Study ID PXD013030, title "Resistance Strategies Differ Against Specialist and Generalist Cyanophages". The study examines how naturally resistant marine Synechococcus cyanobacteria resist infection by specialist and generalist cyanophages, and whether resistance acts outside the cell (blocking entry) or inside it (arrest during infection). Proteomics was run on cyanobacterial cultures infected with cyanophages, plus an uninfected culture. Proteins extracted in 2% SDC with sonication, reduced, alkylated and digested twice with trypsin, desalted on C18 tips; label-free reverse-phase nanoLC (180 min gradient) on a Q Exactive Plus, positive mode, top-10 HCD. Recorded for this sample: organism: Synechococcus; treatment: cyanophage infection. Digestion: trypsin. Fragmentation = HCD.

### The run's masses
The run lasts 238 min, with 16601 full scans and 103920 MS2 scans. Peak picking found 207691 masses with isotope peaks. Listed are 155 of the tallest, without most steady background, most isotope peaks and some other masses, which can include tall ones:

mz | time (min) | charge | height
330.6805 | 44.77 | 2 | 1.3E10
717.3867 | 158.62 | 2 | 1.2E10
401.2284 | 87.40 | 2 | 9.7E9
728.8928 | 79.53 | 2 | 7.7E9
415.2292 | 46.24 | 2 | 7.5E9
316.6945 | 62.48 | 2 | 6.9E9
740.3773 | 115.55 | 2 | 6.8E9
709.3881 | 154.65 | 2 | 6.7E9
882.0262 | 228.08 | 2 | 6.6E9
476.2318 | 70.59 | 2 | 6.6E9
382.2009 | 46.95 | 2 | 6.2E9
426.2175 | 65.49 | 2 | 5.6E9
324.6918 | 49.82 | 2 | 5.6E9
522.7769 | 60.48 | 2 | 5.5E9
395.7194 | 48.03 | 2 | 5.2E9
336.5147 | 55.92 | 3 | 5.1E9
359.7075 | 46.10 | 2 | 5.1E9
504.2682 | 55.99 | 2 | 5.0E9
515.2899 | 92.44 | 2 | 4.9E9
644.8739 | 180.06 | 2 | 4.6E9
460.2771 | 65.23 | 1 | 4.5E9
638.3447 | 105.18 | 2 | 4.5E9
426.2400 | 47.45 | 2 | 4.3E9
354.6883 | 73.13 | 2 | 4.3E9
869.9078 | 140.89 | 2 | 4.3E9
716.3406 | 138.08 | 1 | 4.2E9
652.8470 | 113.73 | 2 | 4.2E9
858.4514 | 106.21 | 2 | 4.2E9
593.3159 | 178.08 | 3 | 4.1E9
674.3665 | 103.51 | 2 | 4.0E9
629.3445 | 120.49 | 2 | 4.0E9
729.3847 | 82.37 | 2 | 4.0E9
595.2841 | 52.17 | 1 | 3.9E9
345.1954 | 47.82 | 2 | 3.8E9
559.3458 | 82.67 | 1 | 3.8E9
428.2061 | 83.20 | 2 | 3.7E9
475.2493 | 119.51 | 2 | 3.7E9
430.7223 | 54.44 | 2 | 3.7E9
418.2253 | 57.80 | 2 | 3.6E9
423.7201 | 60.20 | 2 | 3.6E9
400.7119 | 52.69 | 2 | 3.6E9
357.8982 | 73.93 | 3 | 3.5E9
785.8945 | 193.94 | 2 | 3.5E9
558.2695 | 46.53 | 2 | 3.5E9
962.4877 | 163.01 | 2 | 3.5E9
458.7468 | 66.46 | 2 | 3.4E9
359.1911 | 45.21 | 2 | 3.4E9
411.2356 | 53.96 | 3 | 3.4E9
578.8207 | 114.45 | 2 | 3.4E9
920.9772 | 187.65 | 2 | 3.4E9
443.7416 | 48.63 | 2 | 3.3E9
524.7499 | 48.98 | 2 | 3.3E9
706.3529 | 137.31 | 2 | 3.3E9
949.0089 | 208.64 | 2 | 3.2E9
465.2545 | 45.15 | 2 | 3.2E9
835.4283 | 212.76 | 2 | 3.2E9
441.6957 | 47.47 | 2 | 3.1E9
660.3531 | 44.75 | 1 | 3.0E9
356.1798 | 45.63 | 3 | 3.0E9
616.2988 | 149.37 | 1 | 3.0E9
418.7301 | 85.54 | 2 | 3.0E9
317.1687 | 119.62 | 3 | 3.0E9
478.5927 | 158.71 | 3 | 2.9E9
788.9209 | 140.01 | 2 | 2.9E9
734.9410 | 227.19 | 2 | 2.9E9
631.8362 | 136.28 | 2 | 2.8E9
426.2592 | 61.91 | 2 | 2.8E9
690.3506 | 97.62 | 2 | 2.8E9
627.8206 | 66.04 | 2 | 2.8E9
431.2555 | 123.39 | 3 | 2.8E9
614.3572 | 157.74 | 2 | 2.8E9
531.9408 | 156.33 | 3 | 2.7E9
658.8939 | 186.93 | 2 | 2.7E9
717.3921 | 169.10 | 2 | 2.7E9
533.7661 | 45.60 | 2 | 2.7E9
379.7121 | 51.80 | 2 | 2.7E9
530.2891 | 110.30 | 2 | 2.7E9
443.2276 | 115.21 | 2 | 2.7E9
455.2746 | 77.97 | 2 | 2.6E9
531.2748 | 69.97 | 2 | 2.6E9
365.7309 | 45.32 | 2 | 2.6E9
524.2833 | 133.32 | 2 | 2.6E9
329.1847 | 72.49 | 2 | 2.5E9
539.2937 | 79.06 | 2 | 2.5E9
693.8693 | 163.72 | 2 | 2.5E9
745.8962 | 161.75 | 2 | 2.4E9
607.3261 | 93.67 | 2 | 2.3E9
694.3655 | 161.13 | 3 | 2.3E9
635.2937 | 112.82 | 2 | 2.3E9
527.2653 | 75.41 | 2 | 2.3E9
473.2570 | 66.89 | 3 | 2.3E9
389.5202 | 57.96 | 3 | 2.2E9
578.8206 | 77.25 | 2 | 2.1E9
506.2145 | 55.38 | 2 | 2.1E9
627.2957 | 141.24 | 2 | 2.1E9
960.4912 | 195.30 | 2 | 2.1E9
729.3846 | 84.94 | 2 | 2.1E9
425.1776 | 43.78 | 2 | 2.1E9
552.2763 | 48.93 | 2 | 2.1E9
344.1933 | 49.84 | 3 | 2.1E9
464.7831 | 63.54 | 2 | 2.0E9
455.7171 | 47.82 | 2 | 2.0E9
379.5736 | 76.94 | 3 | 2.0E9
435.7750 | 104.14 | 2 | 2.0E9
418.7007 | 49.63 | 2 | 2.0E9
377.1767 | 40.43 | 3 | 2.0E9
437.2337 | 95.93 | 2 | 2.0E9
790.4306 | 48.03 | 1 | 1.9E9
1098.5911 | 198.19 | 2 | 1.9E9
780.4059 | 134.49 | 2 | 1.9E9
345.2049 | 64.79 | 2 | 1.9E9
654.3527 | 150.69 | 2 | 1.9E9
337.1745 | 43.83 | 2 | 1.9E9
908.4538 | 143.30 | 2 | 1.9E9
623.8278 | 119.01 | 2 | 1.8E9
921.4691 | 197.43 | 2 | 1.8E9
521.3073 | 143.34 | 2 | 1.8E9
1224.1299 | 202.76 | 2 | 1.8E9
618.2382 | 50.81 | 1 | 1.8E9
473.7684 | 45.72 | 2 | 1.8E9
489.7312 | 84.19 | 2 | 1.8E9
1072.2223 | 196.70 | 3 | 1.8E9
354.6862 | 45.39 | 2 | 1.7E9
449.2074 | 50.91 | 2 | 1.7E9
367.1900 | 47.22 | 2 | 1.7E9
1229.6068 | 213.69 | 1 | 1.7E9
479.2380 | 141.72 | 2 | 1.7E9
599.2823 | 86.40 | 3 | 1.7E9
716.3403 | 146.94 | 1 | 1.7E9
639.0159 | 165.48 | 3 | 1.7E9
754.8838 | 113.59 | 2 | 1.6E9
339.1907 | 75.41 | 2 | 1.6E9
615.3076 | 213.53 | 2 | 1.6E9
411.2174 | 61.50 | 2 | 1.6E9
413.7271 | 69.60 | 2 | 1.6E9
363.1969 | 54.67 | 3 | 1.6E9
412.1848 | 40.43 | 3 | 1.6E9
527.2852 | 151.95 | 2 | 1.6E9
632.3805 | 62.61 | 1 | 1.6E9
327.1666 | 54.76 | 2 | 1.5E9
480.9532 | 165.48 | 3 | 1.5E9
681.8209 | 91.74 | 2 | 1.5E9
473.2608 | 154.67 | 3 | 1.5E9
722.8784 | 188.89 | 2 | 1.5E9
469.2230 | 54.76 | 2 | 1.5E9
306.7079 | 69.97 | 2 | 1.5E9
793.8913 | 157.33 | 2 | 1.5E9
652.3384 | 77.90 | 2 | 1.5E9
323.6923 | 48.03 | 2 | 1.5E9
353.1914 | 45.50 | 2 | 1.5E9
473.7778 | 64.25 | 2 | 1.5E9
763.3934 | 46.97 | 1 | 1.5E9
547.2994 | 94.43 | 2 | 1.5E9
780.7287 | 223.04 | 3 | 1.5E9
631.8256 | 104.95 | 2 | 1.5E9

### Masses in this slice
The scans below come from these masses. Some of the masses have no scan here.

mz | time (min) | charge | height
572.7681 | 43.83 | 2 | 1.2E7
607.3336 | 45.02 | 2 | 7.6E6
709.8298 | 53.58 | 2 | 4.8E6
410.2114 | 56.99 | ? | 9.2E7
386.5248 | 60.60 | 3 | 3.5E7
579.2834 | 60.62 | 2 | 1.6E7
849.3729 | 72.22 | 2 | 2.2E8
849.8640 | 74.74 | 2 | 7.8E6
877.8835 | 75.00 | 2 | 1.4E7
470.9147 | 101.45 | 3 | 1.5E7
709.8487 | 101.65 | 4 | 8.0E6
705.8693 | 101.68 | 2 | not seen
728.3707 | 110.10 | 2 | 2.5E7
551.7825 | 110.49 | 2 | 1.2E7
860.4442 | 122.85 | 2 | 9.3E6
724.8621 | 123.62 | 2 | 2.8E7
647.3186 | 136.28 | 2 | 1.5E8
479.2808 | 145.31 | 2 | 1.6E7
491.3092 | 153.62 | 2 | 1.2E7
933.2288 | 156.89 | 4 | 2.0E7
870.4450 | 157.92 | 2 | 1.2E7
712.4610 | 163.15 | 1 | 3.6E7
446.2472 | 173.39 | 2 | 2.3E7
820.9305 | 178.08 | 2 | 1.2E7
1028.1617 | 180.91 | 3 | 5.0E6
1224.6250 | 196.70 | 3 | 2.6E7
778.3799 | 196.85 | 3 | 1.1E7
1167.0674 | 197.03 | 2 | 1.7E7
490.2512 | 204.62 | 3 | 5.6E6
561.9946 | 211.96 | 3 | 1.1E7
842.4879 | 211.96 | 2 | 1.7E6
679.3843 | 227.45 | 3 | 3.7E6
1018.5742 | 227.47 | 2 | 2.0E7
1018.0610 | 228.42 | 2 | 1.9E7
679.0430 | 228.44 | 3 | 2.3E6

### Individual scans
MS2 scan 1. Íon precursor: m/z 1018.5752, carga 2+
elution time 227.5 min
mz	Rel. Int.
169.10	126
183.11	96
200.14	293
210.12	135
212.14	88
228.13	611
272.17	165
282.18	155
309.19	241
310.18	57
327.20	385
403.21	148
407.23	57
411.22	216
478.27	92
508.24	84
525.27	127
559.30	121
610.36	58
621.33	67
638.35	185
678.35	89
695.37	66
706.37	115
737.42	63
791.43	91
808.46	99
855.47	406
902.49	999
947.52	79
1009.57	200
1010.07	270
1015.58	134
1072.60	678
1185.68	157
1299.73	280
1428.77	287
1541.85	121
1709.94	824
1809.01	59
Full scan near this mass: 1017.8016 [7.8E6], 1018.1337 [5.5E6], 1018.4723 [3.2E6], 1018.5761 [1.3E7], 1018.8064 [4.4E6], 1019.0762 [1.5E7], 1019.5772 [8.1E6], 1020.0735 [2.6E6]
Call: QVVPALENLGLPVFGVMPR
Reliability: 99%
Other contenders: none
Marked peaks: int(PA) (169.10), a2 (200.14), b2-H2O (210.12), b2 (228.13), y2 (272.17), int(PAL) (282.18), b3-H2O (309.19), b3-NH3 (310.18), b3 (327.20), y3 (403.21), b4-NH3 (407.23), int(PALE) (411.22), b5-NH3 (478.27), int(PALEN) (525.27), y5 (559.30), int(PALENL) (638.35), y6 (706.37), b7 (737.42), y16^2 (855.47), y8 (902.49), b9-NH3 (947.52), parent-H2O^2 (1009.57), parent-NH3^2 (1010.07), y9 (1015.58), y10 (1072.60), y11 (1185.68), y12 (1299.73), y13 (1428.77), y14 (1541.85), y16 (1709.94), y17 (1809.01)

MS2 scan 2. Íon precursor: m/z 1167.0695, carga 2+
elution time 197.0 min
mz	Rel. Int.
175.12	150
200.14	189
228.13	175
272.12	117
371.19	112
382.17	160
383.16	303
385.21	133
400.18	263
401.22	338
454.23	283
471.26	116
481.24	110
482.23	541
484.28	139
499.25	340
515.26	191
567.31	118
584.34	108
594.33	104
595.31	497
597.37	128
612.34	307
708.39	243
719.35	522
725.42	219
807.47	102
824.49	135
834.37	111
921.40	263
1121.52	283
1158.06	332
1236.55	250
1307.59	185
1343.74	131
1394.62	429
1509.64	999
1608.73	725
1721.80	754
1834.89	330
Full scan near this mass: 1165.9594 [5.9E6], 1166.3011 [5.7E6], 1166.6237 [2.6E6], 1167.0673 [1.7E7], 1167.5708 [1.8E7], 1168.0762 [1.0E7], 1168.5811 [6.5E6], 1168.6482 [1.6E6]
Call: QVGDVILVDSADSLSDGFNPER
Reliability: 99%
Other contenders: none
Marked peaks: y1 (175.12), a2 (200.14), b2 (228.13), int(VGD) (272.12), int(VGDV) (371.19), b4-H2O (382.17), b4-NH3 (383.16), int(GDVI) (385.21), b4 (400.18), y3 (401.22), a5 (471.26), b5-H2O (481.24), b5-NH3 (482.23), b5 (499.25), y4 (515.26), a6 (584.34), b6-H2O (594.33), b6-NH3 (595.31), b6 (612.34), b7-NH3 (708.39), y6 (719.35), b7 (725.42), b8-NH3 (807.47), b8 (824.49), y7 (834.37), y8 (921.40), y10 (1121.52), parent-H2O^2 (1158.06), y11 (1236.55), y12 (1307.59), y13 (1394.62), y14 (1509.64), y15 (1608.73), y16 (1721.80), y17 (1834.89)

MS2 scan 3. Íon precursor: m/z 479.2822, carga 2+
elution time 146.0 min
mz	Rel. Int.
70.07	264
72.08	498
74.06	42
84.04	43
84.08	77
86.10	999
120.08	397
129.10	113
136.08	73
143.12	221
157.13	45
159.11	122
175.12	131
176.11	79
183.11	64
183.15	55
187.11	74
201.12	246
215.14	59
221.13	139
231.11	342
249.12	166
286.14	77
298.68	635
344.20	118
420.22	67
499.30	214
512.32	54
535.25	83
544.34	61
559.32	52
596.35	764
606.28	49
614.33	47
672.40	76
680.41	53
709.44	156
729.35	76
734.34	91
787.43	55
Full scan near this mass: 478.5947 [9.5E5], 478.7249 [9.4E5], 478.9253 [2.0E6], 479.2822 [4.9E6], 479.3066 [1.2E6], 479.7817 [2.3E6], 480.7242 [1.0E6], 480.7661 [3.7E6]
Call: FTLPPLNR
Reliability: 98%
Other contenders: none
Marked peaks: imm(P) (70.07), imm(T) (74.06), imm(L/I) (86.10), imm(F) (120.08), y1 (175.12), int(TL) (215.14), a2 (221.13), b2-H2O (231.11), b2 (249.12), y5^2 (298.68), b3-H2O (344.20), y4 (499.30), y5 (596.35), y6 (709.44)

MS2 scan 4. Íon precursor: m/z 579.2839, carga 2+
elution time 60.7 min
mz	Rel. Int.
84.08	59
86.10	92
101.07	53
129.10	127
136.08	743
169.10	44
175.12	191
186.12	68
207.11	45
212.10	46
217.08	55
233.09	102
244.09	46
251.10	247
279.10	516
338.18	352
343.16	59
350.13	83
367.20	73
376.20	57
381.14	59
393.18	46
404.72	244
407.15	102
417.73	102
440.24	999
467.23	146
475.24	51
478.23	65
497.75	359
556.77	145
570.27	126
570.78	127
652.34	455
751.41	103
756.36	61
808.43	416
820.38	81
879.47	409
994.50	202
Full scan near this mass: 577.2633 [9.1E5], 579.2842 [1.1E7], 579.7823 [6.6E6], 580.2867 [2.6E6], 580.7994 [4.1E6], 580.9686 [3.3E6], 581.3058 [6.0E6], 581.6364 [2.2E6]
Call: YDAGVK[Carbamidomethyl]EYR
Reliability: 75%
Other contenders: none
Marked peaks: imm(Y) (136.08), y1 (175.12), int(DAG) (244.09), a2 (251.10), b2 (279.10), y2 (338.18), int(DAGV) (343.16), b3 (350.13), y5^2 (376.20), y6^2 (404.72), b4 (407.15), y7^2 (440.24), y3 (467.23), int(K[Carbamidomethyl]EY) (478.23), y8^2 (497.75), parent-H2O^2 (570.27), parent-H2O^2+i (570.78), y4 (652.34), y5 (751.41), y6 (808.43), b7 (820.38), y7 (879.47), y8 (994.50)

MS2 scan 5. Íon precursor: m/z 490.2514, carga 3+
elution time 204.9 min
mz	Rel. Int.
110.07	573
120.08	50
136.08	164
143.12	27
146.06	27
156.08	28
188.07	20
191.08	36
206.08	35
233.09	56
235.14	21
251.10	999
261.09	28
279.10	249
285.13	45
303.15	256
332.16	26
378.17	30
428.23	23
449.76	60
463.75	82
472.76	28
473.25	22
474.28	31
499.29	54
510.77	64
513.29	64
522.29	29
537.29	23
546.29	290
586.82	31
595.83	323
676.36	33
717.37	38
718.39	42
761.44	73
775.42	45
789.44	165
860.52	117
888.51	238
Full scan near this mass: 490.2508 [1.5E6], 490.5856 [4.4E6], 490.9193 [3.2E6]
Call: DYVAFRPFGIHF
Reliability: 99%
Other contenders: none
Marked peaks: imm(H) (110.07), imm(F) (120.08), imm(Y) (136.08), a2 (251.10), b2-H2O (261.09), b2 (279.10), y2-H2O (285.13), y2 (303.15), b3 (378.17), y4 (473.25), int(VAFR) (474.28), y8^2 (510.77), y9^2 (546.29), y10^2 (595.83), y6 (717.37)

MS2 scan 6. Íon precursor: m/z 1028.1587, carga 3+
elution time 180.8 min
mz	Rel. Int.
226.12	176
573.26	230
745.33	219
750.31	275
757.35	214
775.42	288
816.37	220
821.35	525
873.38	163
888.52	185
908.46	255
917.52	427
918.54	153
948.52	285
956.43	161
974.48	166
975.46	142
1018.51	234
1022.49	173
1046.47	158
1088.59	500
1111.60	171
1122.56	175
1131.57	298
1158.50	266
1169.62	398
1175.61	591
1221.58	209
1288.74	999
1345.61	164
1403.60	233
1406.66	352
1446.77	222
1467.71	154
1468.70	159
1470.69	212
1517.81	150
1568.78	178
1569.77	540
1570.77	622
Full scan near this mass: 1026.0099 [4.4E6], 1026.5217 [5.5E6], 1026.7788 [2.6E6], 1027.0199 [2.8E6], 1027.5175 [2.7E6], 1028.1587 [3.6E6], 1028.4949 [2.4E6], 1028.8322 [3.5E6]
Call: ADIM[Dioxidation]GMVAPAGPMYQAGTLSGNPLAM[Oxidation]TAGIK
Reliability: 20%
Other contenders: ADIMGM[Dioxidation]VAPAGPMYQAGTLSGNPLAM[Oxidation]TAGIK (confidence 15%)
Too few site-determining ions to place the modification firmly.
Marked peaks for the leading candidate: int(PAG) (226.12), b7 (750.31), b8 (821.35), y9 (917.52), parent-NH3^3 (1022.49), b11 (1046.47), y11 (1088.59), y23-H2O^2 (1122.56), y23^2 (1131.57), y12 (1175.61), y15 (1446.77), y16 (1517.81)

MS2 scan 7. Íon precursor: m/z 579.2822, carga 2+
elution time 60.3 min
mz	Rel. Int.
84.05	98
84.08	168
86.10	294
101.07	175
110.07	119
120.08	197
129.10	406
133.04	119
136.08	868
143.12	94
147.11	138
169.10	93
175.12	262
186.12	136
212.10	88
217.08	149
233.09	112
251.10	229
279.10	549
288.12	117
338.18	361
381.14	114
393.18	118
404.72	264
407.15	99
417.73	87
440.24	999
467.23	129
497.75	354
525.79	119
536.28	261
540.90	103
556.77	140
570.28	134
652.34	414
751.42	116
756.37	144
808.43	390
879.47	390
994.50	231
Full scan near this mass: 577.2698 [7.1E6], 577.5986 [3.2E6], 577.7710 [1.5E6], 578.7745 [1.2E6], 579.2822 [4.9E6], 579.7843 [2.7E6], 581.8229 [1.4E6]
Call: YDAGVK[Carbamidomethyl]EYR
Reliability: 75%
Other contenders: none
Marked peaks: imm(E-H2O) (84.05), imm(Y) (136.08), y1 (175.12), a2 (251.10), b2 (279.10), y2 (338.18), y6^2 (404.72), b4 (407.15), y7^2 (440.24), y3 (467.23), y8^2 (497.75), parent-H2O^2 (570.28), y4 (652.34), y5 (751.42), y6 (808.43), y7 (879.47), y8 (994.50)

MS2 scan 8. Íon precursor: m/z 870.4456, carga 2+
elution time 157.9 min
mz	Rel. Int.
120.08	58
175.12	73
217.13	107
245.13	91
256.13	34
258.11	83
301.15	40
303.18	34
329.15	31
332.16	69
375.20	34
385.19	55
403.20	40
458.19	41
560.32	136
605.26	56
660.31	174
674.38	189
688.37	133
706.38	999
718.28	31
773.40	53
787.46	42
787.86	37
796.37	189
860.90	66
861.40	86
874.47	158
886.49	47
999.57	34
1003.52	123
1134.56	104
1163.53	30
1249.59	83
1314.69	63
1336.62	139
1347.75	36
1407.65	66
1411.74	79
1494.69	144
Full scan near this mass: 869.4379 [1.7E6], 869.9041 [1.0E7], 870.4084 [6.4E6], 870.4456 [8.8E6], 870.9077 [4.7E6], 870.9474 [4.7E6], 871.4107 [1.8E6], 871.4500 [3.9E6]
Call: AEGAPPAM[Oxidation]ILLPEQMR
Reliability: 99%
Other contenders: none
Marked peaks: y1 (175.12), b3 (258.11), a4 (301.15), b4 (329.15), y5 (660.31), y12-CH4SO^2 (674.38), y12^2 (706.38), y6 (773.40), y7 (886.49), y8 (999.57), y11 (1314.69), y12-CH4SO (1347.75), y12 (1411.74)
Another precursor seems to contribute: FPSASDMESVQGSIQR (2+, m/z 869.90): b2 (245.13), y2 (303.18), b3 (332.16), b4 (403.20), y5 (560.32), b6 (605.26), y6 (688.37), y8 (874.47), y9 (1003.52), y10 (1134.56), y11 (1249.59), y12 (1336.62), y13 (1407.65), y14 (1494.69)

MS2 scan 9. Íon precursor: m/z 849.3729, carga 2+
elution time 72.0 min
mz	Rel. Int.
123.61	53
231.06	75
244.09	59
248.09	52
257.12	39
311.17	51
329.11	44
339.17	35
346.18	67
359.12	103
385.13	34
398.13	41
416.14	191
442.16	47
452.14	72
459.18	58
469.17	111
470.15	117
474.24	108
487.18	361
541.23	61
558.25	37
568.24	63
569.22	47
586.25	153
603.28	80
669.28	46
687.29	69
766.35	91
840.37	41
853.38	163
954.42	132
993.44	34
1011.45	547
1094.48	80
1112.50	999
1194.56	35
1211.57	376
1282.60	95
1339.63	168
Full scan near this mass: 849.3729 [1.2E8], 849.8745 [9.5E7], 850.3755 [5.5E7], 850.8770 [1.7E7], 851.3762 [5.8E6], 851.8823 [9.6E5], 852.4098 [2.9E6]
Call: DDQGAVTGTSYEQGNR
Reliability: 99%
Other contenders: none
Marked peaks: b2 (231.06), int(DQ) (244.09), int(QGA) (257.12), y3 (346.18), b3 (359.12), b4-H2O (398.13), b4 (416.14), a5 (459.18), b5-H2O (469.17), b5-NH3 (470.15), y4 (474.24), b5 (487.18), a6 (558.25), b6-H2O (568.24), b6-NH3 (569.22), b6 (586.25), y5 (603.28), b7-H2O (669.28), b7 (687.29), y6 (766.35), parent-H2O^2 (840.37), y7 (853.38), y8 (954.42), y9-H2O (993.44), y9 (1011.45), y10-H2O (1094.48), y10 (1112.50), y11 (1211.57), y12 (1282.60), y13 (1339.63)

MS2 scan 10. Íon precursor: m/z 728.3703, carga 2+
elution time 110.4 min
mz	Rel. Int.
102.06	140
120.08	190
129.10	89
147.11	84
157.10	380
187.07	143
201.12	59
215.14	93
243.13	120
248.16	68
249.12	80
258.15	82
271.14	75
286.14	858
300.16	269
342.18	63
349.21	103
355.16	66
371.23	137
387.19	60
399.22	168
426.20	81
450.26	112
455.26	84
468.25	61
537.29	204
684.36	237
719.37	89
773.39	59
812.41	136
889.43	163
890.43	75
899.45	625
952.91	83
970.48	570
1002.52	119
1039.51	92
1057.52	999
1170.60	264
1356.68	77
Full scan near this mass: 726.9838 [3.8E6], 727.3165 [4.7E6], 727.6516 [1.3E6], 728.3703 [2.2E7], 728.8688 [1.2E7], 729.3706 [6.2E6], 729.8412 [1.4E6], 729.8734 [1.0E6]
Call: VGELSASQFSTTTK
Reliability: 99%
Other contenders: none
Marked peaks: imm(E) (102.06), imm(F) (120.08), a2 (129.10), y1 (147.11), b2 (157.10), int(GE) (187.07), int(LS) (201.12), int(EL-CO) (215.14), int(EL) (243.13), y2 (248.16), a3 (258.15), b3 (286.14), int(GEL) (300.16), y3 (349.21), a4 (371.23), int(GELS) (387.19), b4 (399.22), y4 (450.26), b5-H2O (468.25), y5 (537.29), y6 (684.36), parent-H2O^2 (719.37), y7 (812.41), y8 (899.45), y9 (970.48), y10-H2O (1039.51), y10 (1057.52), y11 (1170.60), y13 (1356.68)
Another precursor seems to contribute: AAAGALITNTNSQPK (2+, m/z 728.90): b4 (271.14), b5 (342.18), b6 (455.26), y8 (889.43), y9 (1002.52)

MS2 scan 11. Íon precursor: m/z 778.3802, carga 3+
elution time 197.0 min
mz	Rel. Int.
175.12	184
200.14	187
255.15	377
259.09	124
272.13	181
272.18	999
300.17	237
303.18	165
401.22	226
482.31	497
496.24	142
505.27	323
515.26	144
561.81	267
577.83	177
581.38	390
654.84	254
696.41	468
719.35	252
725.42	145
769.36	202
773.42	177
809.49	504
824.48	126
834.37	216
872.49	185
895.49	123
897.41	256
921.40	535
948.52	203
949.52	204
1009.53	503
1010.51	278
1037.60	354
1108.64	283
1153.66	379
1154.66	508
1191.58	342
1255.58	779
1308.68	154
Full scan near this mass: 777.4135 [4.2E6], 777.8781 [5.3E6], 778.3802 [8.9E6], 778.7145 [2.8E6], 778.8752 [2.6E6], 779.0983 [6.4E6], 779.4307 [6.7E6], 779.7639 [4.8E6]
The same neutral mass as scan 2, at another charge and at about the same time. Recurring here: scan 2's b7, b8, y1, y3, y4, y6, y7 and y8.
Call: QVGDVILVDSADSLSDGFNPER
Reliability: 90%
Other contenders: none
Marked peaks: y1 (175.12), a2 (200.14), y3 (401.22), y4 (515.26), y6 (719.35), b7 (725.42), b8 (824.48), y7 (834.37), y8 (921.40)

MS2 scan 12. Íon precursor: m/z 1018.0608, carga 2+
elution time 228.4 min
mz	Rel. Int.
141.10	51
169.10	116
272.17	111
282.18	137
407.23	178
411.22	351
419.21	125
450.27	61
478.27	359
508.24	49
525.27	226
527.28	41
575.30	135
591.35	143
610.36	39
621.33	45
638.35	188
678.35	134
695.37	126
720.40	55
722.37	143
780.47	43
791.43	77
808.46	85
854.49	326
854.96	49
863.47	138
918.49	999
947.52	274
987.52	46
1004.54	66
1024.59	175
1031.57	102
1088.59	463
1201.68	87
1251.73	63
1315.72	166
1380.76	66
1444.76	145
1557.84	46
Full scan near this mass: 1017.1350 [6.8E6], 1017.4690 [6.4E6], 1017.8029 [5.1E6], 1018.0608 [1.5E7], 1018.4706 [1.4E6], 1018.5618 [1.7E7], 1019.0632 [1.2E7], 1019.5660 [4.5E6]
Call: [Gln->pyro-Glu]-QVVPALENLGLPVFGVM[Oxidation]PR
Reliability: 99%
Other contenders: none
Marked peaks: int(PA-CO) (141.10), int(PA) (169.10), y2 (272.17), a3 (282.18), b4 (407.23), int(PALE) (411.22), y3 (419.21), a5 (450.27), b5 (478.27), int(PALEN) (525.27), y5 (575.30), b6 (591.35), int(PALENL) (638.35), b7 (720.40), y6 (722.37), y8-CH4SO (854.49), y16-NH3^2 (854.96), y16^2 (863.47), y8 (918.49), b9 (947.52), b10-NH3 (987.52), b10 (1004.54), y10-CH4SO (1024.59), y9 (1031.57), y10 (1088.59), y11 (1201.68), y12-CH4SO (1251.73), y12 (1315.72), y13-CH4SO (1380.76), y13 (1444.76), y14 (1557.84)

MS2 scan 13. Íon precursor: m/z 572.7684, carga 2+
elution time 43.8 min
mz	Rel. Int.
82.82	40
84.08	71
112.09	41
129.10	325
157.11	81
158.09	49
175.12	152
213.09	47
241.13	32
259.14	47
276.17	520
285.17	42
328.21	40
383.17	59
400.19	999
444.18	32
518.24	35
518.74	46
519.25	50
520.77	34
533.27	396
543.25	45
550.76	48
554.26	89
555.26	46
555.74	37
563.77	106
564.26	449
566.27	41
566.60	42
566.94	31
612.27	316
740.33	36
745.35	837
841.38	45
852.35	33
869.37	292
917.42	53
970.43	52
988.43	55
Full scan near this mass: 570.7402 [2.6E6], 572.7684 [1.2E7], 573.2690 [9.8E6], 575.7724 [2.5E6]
Call: RQDPDQETR
Reliability: 90%
Other contenders: none
Marked peaks: imm(R-NH3) (112.09), y1-H2O (157.11), y1-NH3 (158.09), y1 (175.12), int(DP) (213.09), y2-NH3 (259.14), y2 (276.17), b2 (285.17), b3-NH3 (383.17), b3 (400.19), y4 (533.27), parent-H2O^2 (563.77), parent-NH3^2 (564.26), b5 (612.27), b6 (740.33), y6 (745.35), a7 (841.38), b7-NH3 (852.35), b7 (869.37), b8 (970.43), y8 (988.43)

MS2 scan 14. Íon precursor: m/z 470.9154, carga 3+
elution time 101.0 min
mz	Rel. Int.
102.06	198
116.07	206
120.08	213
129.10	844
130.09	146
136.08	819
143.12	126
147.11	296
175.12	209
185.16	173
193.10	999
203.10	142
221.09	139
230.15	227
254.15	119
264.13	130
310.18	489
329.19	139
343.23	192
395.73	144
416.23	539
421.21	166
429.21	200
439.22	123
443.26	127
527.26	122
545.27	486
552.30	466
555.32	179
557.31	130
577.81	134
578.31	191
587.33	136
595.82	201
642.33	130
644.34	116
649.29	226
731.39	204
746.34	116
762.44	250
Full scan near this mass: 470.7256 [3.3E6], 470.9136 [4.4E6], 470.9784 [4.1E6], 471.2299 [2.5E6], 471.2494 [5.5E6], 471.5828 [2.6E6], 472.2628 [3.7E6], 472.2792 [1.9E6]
Call: GYGQKDPLIEYK
Reliability: 99%
Other contenders: none
Marked peaks: imm(E) (102.06), y1-H2O (129.10), y1-NH3 (130.09), imm(Y) (136.08), y1 (147.11), a2 (193.10), b2 (221.09), y2 (310.18), y3-H2O (421.21), int(GQKD) (429.21), y3 (439.22), y4 (552.30), y10^2 (595.82), b6 (649.29), b7 (746.34), y6 (762.44)

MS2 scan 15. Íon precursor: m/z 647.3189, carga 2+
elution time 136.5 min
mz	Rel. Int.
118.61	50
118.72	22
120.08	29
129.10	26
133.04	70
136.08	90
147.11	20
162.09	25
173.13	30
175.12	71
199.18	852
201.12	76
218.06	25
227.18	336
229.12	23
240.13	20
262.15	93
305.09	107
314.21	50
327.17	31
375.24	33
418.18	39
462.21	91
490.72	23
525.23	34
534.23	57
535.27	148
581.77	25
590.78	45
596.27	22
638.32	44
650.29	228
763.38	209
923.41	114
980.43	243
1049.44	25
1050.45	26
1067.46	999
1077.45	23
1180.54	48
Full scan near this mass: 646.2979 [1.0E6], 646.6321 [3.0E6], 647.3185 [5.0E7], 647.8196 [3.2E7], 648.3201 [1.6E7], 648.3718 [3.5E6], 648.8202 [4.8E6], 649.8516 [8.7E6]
Call: LLSGC[Carbamidomethyl]LDC[Carbamidomethyl]LSR
Reliability: 99%
Other contenders: none
Marked peaks: imm(C(cam)) (133.04), int(LS-CO) (173.13), y1 (175.12), a2 (199.18), int(LS) (201.12), int(GC[Carbamidomethyl]) (218.06), b2 (227.18), int(LD) (229.12), y2 (262.15), int(SGC[Carbamidomethyl]) (305.09), b3 (314.21), y3 (375.24), int(LSGC[Carbamidomethyl]) (418.18), y7^2 (462.21), y8^2 (490.72), y9-H2O^2 (525.23), y9^2 (534.23), y4 (535.27), y10-H2O^2 (581.77), y10^2 (590.78), parent-H2O^2 (638.32), y5 (650.29), y6 (763.38), y7 (923.41), y8 (980.43), y9-H2O (1049.44), y9-H2O+i (1050.45), y9 (1067.46), y10 (1180.54)

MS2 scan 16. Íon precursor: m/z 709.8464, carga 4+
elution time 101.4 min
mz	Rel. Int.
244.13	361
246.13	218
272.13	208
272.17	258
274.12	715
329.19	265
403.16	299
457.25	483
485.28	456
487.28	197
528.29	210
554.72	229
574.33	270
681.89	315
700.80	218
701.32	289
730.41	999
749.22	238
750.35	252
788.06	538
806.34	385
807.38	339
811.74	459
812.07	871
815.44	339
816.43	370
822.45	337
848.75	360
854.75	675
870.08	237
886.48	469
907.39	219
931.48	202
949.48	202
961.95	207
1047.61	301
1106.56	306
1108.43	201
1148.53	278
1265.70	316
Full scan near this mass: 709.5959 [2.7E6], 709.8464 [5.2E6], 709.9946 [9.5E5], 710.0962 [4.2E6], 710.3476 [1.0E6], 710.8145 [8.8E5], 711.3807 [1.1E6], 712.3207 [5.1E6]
Call: LC[Carbamidomethyl]EAGSSDEDKPSPPPGSLTVHQGTLR selected as M+1
Reliability: 90%
Other contenders: none
Marked peaks: int(DK) (244.13), a2 (246.13), b2 (274.12), b3 (403.16), y14^3 (487.28), y5 (574.33), y14^2 (730.41), y23^3 (788.06), y24^3 (811.74), y24^3+i (812.07), y16^2 (822.45), y25^3 (854.75), y12 (1265.70)

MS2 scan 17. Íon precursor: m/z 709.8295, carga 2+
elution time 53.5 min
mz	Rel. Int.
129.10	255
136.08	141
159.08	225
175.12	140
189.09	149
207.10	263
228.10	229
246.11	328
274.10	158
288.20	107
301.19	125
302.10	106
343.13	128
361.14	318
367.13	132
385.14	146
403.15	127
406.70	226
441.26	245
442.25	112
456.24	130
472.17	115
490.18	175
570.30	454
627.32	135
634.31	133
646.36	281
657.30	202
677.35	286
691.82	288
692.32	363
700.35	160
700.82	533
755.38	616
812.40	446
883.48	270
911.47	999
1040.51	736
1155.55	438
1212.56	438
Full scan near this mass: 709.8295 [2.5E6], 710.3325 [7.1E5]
Call: RGQVEGQGVEDGTS
Reliability: 99%
Other contenders: none
Marked peaks: int(GT) (159.08), y2-H2O (189.09), y2 (207.10), y3-H2O (246.11), int(DGT) (274.10), int(EDG) (302.10), y4-H2O (361.14), int(EDGT) (403.15), b8^2 (406.70), b4 (441.26), b9^2 (456.24), y5-H2O (490.18), b5 (570.30), b6 (627.32), b13^2 (657.30), parent-H2O^2 (700.82), b7 (755.38), b8 (812.40), a9 (883.48), b9 (911.47), b10 (1040.51), b11 (1155.55), b12 (1212.56)

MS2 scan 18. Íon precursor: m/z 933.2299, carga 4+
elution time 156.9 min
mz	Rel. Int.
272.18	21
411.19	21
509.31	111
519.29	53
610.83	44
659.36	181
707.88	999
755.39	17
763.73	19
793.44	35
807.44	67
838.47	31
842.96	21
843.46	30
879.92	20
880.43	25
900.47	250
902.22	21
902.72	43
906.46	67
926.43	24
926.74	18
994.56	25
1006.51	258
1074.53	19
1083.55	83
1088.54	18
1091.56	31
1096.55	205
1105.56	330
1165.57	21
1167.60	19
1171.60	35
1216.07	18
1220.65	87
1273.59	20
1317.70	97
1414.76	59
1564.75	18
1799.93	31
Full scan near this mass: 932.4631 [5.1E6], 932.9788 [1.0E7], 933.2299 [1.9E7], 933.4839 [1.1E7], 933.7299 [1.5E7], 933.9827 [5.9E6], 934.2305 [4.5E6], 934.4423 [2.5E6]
Call: not identified

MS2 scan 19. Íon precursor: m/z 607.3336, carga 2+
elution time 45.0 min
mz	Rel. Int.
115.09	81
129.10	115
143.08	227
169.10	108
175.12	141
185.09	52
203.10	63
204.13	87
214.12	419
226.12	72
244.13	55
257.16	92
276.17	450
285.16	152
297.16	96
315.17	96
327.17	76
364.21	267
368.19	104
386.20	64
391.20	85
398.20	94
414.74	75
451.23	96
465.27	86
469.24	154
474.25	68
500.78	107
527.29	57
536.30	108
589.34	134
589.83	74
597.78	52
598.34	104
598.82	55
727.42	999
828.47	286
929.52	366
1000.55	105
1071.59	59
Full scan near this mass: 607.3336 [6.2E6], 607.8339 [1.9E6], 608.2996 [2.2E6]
Call: AAAATTPQAK[Carbamidomethyl]AR
Reliability: 70%
Other contenders: none
Marked peaks: a2 (115.09), b2 (143.08), y1 (175.12), int(TT-H2O) (185.09), int(TT) (203.10), b3 (214.12), int(PQ) (226.12), int(AAT) (244.13), a4 (257.16), b4 (285.16), int(PQA) (297.16), int(AAAT) (315.17), int(TPQ) (327.17), y6^2 (364.21), b5-H2O (368.19), b5 (386.20), int(TPQA) (398.20), y7^2 (414.74), b6-H2O (469.24), y9^2 (500.78), y10-H2O^2 (527.29), y10^2 (536.30), parent-NH3^2 (598.82), y6 (727.42), y7 (828.47), y8 (929.52), y9 (1000.55), y10 (1071.59)

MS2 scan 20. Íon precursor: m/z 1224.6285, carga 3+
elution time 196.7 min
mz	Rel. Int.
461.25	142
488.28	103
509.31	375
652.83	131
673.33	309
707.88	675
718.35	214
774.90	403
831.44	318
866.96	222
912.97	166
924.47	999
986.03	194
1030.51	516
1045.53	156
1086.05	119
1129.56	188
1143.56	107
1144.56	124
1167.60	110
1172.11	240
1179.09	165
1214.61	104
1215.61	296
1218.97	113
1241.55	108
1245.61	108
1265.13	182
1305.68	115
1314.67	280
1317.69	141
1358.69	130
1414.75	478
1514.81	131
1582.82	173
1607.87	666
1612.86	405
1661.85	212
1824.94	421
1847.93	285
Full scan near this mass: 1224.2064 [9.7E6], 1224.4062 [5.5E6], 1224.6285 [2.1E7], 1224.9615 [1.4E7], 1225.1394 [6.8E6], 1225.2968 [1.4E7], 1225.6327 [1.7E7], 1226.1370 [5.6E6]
Call: DSERPEIVLQHMLIADPDPTPPPEGVSLEPPAPK
Reliability: 90%
Other contenders: none
Marked peaks: y5 (509.31), b11^2 (652.83), y14^2 (707.88), b12^2 (718.35), b13^2 (774.90), b14^2 (831.44), b15^2 (866.96), y18^2 (912.97), b16^2 (924.47), b18^2 (1030.51), b20^2 (1129.56), b10 (1167.60), y14 (1414.75), y16 (1612.86), y18 (1824.94), b16 (1847.93)

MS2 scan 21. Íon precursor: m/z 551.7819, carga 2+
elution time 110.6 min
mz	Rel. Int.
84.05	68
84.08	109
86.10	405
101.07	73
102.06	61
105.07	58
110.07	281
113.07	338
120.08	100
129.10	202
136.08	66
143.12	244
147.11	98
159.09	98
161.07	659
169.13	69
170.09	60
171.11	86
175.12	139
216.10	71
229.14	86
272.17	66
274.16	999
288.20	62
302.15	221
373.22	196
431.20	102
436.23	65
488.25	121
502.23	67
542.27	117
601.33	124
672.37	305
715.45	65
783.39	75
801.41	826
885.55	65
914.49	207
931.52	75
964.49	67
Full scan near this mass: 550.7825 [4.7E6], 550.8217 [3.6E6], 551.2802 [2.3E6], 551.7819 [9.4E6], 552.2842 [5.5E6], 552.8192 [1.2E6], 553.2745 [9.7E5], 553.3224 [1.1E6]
Call: [Carbamidomethyl]-MLEAIDTPR
Reliability: 75%
Other contenders: M[Carbamidomethyl]LEAIDTPR (confidence 10%)
Too few site-determining ions to place the modification firmly.
Marked peaks for the leading candidate: imm(E-H2O) (84.05), imm(L/I) (86.10), imm(E) (102.06), a1 (161.07), y1 (175.12), y2 (272.17), a2 (274.16), b2 (302.15), y3 (373.22), b3 (431.20), y4 (488.25), b4 (502.23), y5 (601.33), y6 (672.37), y7-H2O (783.39), y7 (801.41), y8 (914.49)

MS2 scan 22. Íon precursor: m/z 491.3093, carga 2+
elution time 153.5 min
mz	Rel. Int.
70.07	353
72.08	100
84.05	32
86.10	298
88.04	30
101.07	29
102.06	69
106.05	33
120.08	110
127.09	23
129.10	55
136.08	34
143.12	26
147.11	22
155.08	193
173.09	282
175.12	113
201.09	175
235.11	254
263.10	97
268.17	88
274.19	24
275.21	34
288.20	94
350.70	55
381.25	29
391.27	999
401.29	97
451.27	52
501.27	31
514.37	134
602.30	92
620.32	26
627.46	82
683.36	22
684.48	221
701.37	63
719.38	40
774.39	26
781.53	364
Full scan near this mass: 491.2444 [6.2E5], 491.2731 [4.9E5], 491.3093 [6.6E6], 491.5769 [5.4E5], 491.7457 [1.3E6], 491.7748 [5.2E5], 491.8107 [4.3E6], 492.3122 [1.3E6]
Call: AEPGLLLIR
Reliability: 99%
Other contenders: none
Marked peaks: imm(P) (70.07), imm(E-H2O) (84.05), imm(L/I) (86.10), imm(E) (102.06), int(PG-CO) (127.09), int(PG) (155.08), a2 (173.09), y1 (175.12), b2 (201.09), int(PGL) (268.17), y2 (288.20), int(PGLL) (381.25), y7^2 (391.27), y3 (401.29), y4 (514.37), y5 (627.46), y6 (684.48), y7 (781.53)

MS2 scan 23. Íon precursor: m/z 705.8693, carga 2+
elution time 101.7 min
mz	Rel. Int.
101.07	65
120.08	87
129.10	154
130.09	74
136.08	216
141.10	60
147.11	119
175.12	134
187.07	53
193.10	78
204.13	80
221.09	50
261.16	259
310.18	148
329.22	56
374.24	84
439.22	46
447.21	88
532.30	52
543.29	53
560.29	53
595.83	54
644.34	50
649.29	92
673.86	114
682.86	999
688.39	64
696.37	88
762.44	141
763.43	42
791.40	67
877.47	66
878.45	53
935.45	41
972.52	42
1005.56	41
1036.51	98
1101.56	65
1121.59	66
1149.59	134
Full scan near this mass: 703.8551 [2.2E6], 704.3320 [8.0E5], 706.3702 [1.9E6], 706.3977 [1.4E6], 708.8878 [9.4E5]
The same neutral mass as scan 14, at another charge. Shared peaks include that scan's b2, b6, y1, y2, y3, y6 and y10^2.
Call: GYGQKDPLIEYK
Reliability: 99%
Other contenders: none
Marked peaks: imm(Q) (101.07), y1-H2O (129.10), y1-NH3 (130.09), imm(Y) (136.08), y1 (147.11), a2 (193.10), b2 (221.09), y2 (310.18), y3 (439.22), y10^2 (595.83), b6 (649.29), y6 (762.44), y7 (877.47), b9 (972.52), y8 (1005.56), b10 (1101.56)

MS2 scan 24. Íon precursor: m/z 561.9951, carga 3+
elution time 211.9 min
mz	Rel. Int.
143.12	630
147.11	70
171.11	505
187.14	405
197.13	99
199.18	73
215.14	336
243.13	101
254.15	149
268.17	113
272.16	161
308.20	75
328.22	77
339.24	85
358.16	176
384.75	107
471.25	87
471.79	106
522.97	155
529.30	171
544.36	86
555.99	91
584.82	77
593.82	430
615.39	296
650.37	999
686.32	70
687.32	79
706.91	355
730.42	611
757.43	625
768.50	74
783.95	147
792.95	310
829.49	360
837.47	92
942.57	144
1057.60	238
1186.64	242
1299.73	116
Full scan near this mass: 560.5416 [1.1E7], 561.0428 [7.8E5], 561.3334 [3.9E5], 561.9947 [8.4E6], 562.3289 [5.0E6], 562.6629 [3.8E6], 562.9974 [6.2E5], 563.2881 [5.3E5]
Call: VATLLEDLVDAQLRK
Reliability: 99%
Other contenders: none
Marked peaks: a2 (143.12), y1 (147.11), b2 (171.11), int(TL-CO) (187.14), int(TL-H2O) (197.13), int(TL) (215.14), int(LE) (243.13), b3-H2O (254.15), b3 (272.16), y5^2 (308.20), int(TLL) (328.22), int(LED) (358.16), int(LLED) (471.25), y8^2 (471.79), y9^2 (529.30), y4 (544.36), parent-H2O^3 (555.99), y10-H2O^2 (584.82), y10^2 (593.82), y5 (615.39), y11^2 (650.37), y12^2 (706.91), y6 (730.42), y13^2 (757.43), y14-H2O^2 (783.95), y14^2 (792.95), y7 (829.49), b8-H2O (837.47), y8 (942.57), y9 (1057.60), y10 (1186.64), y11 (1299.73)

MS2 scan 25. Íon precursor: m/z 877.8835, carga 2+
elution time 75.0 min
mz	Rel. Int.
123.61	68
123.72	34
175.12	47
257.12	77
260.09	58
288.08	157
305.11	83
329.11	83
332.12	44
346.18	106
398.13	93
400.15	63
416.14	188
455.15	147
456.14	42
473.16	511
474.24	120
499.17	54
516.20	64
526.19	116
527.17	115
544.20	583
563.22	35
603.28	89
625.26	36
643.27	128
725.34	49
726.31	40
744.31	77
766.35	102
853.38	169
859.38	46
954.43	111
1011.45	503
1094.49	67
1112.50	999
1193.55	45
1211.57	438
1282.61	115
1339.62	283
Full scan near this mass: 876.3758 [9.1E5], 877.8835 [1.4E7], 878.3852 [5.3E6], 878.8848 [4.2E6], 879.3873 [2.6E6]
Call: [Carbamidomethyl]-DDQGAVTGTSYEQGNR
Reliability: 45%
Other contenders: DD[Carbamidomethyl]QGAVTGTSYEQGNR (confidence 15%); D[Carbamidomethyl]DQGAVTGTSYEQGNR (confidence 15%)
Too few site-determining ions to place the modification firmly.
Marked peaks for the leading candidate: y1 (175.12), int(QGA) (257.12), a2 (260.09), b2 (288.08), y3 (346.18), b3-H2O (398.13), b3 (416.14), b4-H2O (455.15), b4-NH3 (456.14), b4 (473.16), y4 (474.24), a5 (516.20), b5-H2O (526.19), b5-NH3 (527.17), b5 (544.20), y5 (603.28), b6-H2O (625.26), b6 (643.27), y14-H2O^2 (725.34), b7-H2O (726.31), b7 (744.31), y6 (766.35), y7 (853.38), y8 (954.43), y9 (1011.45), y10-H2O (1094.49), y10 (1112.50), y11-H2O (1193.55), y11 (1211.57), y12 (1282.61), y13 (1339.62)

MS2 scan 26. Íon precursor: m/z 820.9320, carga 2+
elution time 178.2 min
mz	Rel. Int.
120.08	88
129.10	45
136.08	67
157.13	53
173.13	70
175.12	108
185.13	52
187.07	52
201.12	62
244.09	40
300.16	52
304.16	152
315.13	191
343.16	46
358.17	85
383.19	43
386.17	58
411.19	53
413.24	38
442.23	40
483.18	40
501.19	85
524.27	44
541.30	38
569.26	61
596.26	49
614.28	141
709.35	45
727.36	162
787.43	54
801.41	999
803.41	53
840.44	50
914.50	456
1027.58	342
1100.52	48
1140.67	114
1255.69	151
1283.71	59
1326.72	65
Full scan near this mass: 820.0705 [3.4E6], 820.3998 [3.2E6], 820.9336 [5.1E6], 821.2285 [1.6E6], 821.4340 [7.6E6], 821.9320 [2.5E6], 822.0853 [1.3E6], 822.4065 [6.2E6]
Call: ADQADLLLPLTADER
Reliability: 99%
Other contenders: none
Marked peaks: y1 (175.12), b2 (187.07), int(DQ) (244.09), int(ADL) (300.16), y2 (304.16), b3 (315.13), b4 (386.17), int(ADLL) (413.24), b5-H2O (483.18), b5 (501.19), b6-H2O (596.26), b6 (614.28), b7-H2O (709.35), b7 (727.36), y7 (801.41), b8 (840.44), y8 (914.50), y9 (1027.58), y10 (1140.67), y11 (1255.69), y12 (1326.72)

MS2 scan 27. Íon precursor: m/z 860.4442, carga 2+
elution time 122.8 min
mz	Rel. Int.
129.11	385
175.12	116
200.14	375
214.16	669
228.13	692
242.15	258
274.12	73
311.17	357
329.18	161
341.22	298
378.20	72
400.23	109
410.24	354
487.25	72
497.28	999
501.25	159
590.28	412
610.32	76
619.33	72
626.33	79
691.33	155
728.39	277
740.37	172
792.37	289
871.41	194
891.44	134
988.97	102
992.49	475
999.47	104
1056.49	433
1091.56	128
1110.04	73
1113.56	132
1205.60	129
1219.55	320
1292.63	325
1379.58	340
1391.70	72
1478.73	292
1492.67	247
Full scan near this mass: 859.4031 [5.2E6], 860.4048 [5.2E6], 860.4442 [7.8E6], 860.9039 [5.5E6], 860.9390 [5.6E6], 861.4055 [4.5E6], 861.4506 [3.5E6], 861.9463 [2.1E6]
Call: [Carbamidomethyl]-AISVSNVTVTTPDGSSK
Reliability: 65%
Other contenders: none
Marked peaks: a2 (214.16), b2 (242.15), b3-H2O (311.17), b3 (329.18), y4 (378.20), b4-H2O (410.24), y6 (590.28), y7 (691.33), b7 (728.39), y8 (792.37), y9 (891.44), y10 (992.49), y11 (1091.56), y12 (1205.60), y13 (1292.63), y14 (1391.70), y15 (1478.73)

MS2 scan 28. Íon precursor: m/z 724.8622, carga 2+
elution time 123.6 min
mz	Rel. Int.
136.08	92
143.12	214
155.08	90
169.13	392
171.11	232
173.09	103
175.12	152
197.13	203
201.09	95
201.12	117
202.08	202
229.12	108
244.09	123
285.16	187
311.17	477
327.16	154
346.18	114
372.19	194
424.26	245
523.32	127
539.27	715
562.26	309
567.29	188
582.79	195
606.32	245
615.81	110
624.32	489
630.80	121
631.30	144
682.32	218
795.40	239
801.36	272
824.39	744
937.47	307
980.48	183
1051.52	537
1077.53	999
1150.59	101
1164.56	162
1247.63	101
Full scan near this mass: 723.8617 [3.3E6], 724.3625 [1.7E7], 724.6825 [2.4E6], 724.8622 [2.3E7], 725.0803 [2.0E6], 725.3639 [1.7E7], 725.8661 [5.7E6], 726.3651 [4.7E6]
Call: GLNSPGQLDSASFR
Reliability: 99%
Other contenders: none
Marked peaks: a2 (143.12), int(PG) (155.08), b2 (171.11), y1 (175.12), int(LD-CO) (201.12), int(NS) (202.08), int(LD) (229.12), b3 (285.16), b4 (372.19), y10^2 (539.27), y5 (567.29), y11^2 (582.79), y12-H2O^2 (630.80), y12-H2O^2+i (631.30), y6 (682.32), y7 (795.40), y9 (980.48), y10 (1077.53), y11 (1164.56)

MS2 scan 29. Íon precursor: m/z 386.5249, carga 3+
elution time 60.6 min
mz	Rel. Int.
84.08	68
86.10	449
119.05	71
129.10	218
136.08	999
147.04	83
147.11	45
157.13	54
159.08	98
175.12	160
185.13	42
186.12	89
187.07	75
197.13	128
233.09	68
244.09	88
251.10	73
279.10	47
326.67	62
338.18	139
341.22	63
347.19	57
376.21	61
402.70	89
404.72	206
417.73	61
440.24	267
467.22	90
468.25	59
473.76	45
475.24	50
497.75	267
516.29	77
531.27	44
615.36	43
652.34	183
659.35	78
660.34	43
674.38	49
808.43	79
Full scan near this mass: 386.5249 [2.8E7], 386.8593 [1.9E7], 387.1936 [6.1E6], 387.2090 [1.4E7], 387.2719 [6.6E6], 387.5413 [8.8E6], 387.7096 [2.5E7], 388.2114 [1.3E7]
Call: YDAGVK[Carbamidomethyl]EYR
Reliability: 75%
Other contenders: none
Marked peaks: imm(Y) (136.08), int(DA-CO) (159.08), y1 (175.12), int(DA) (187.07), int(DAG) (244.09), a2 (251.10), b2 (279.10), y4^2 (326.67), y2 (338.18), y5^2 (376.21), y6^2 (404.72), y7^2 (440.24), y3 (467.22), y8^2 (497.75), y4 (652.34), y6 (808.43)

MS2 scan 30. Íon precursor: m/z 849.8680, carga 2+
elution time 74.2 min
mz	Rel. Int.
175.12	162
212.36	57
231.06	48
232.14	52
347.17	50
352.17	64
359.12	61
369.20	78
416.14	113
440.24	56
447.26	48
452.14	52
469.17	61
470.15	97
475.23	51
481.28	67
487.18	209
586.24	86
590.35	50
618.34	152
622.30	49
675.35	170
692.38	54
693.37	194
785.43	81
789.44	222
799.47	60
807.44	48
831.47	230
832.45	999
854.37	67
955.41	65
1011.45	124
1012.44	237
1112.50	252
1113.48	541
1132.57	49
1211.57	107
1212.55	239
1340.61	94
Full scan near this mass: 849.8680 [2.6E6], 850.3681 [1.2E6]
Compared with scan 9, the neutral mass is about 0.99 Da heavier. Shared peaks include scan 9's b2, b3, b4, b5 and b6. Shifted by that mass: scan 9's y3 to 347.17, y4 to 475.23, y7 to 854.37, y8 to 955.41, y9 to 1012.44.
Call: DDQGAVTGTSYEQGN[Deamidated]R
Reliability: 95%
Other contenders: none
Marked peaks: y1 (175.12), b2 (231.06), y3 (347.17), b3 (359.12), b4 (416.14), b5-H2O (469.17), b5-NH3 (470.15), y4 (475.23), b5 (487.18), b6 (586.24), y7 (854.37), y8 (955.41), y9 (1012.44), y10 (1113.48), y11 (1212.55), y13 (1340.61)

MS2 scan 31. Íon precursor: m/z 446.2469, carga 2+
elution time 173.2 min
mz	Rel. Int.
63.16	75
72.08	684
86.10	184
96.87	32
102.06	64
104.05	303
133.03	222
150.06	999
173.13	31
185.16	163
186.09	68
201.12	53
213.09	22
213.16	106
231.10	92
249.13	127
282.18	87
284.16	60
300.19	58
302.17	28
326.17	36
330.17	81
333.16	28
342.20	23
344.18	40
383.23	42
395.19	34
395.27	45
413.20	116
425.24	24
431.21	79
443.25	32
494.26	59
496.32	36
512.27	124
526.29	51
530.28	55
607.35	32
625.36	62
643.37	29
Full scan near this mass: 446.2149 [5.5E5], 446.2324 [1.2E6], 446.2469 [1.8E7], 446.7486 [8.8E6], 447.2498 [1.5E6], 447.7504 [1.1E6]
Call: IVSITEVM
Reliability: 90%
Other contenders: none
Marked peaks: imm(V) (72.08), imm(L/I) (86.10), imm(E) (102.06), imm(M) (104.05), y1 (150.06), int(SI-CO) (173.13), a2 (185.16), int(SI) (201.12), int(TE-H2O) (213.09), b2 (213.16), int(TE) (231.10), y2 (249.13), b3-H2O (282.18), int(SIT-H2O) (284.16), b3 (300.19), int(SIT) (302.17), int(ITE-H2O) (326.17), int(TEV) (330.17), int(ITE) (344.18), b4-H2O (395.27), int(SITE) (431.21), int(ITEV) (443.25), b5-H2O (496.32), b6-H2O (625.36), b6 (643.37)

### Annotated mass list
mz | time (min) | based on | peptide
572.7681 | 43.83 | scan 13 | RQDPDQETR
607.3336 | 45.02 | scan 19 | AAAATTPQAK[Carbamidomethyl]AR (uncertain)
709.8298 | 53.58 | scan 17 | RGQVEGQGVEDGTS
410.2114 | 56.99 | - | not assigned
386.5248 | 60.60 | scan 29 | YDAGVK[Carbamidomethyl]EYR (uncertain)
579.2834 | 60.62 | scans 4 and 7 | YDAGVK[Carbamidomethyl]EYR (uncertain)
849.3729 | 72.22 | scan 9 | DDQGAVTGTSYEQGNR
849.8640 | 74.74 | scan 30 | DDQGAVTGTSYEQGN[Deamidated]R
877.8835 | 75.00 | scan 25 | [Carbamidomethyl]-DDQGAVTGTSYEQGNR (only a guess)
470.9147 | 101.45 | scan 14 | GYGQKDPLIEYK
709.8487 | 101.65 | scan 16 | LC[Carbamidomethyl]EAGSSDEDKPSPPPGSLTVHQGTLR selected as M+1
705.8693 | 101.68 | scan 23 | GYGQKDPLIEYK
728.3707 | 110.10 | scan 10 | VGELSASQFSTTTK
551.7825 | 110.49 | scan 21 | [Carbamidomethyl]-MLEAIDTPR (site uncertain)
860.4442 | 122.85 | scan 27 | [Carbamidomethyl]-AISVSNVTVTTPDGSSK (uncertain)
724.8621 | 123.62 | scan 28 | GLNSPGQLDSASFR
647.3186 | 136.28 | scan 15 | LLSGC[Carbamidomethyl]LDC[Carbamidomethyl]LSR
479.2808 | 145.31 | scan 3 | FTLPPLNR
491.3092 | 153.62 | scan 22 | AEPGLLLIR
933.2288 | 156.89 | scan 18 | not assigned
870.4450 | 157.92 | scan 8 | AEGAPPAM[Oxidation]ILLPEQMR
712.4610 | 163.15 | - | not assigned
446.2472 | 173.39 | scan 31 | IVSITEVM
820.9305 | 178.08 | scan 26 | ADQADLLLPLTADER
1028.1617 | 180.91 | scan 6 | ADIM[Dioxidation]GMVAPAGPMYQAGTLSGNPLAM[Oxidation]TAGIK (only a guess)
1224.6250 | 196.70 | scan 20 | DSERPEIVLQHMLIADPDPTPPPEGVSLEPPAPK
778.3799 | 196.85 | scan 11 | QVGDVILVDSADSLSDGFNPER
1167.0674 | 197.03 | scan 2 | QVGDVILVDSADSLSDGFNPER
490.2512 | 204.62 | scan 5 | DYVAFRPFGIHF
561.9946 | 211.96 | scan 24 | VATLLEDLVDAQLRK
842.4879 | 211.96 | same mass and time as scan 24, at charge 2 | VATLLEDLVDAQLRK
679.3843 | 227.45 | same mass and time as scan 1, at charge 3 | QVVPALENLGLPVFGVMPR
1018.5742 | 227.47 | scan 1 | QVVPALENLGLPVFGVMPR
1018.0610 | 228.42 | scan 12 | [Gln->pyro-Glu]-QVVPALENLGLPVFGVM[Oxidation]PR
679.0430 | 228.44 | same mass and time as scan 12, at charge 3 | [Gln->pyro-Glu]-QVVPALENLGLPVFGVM[Oxidation]PR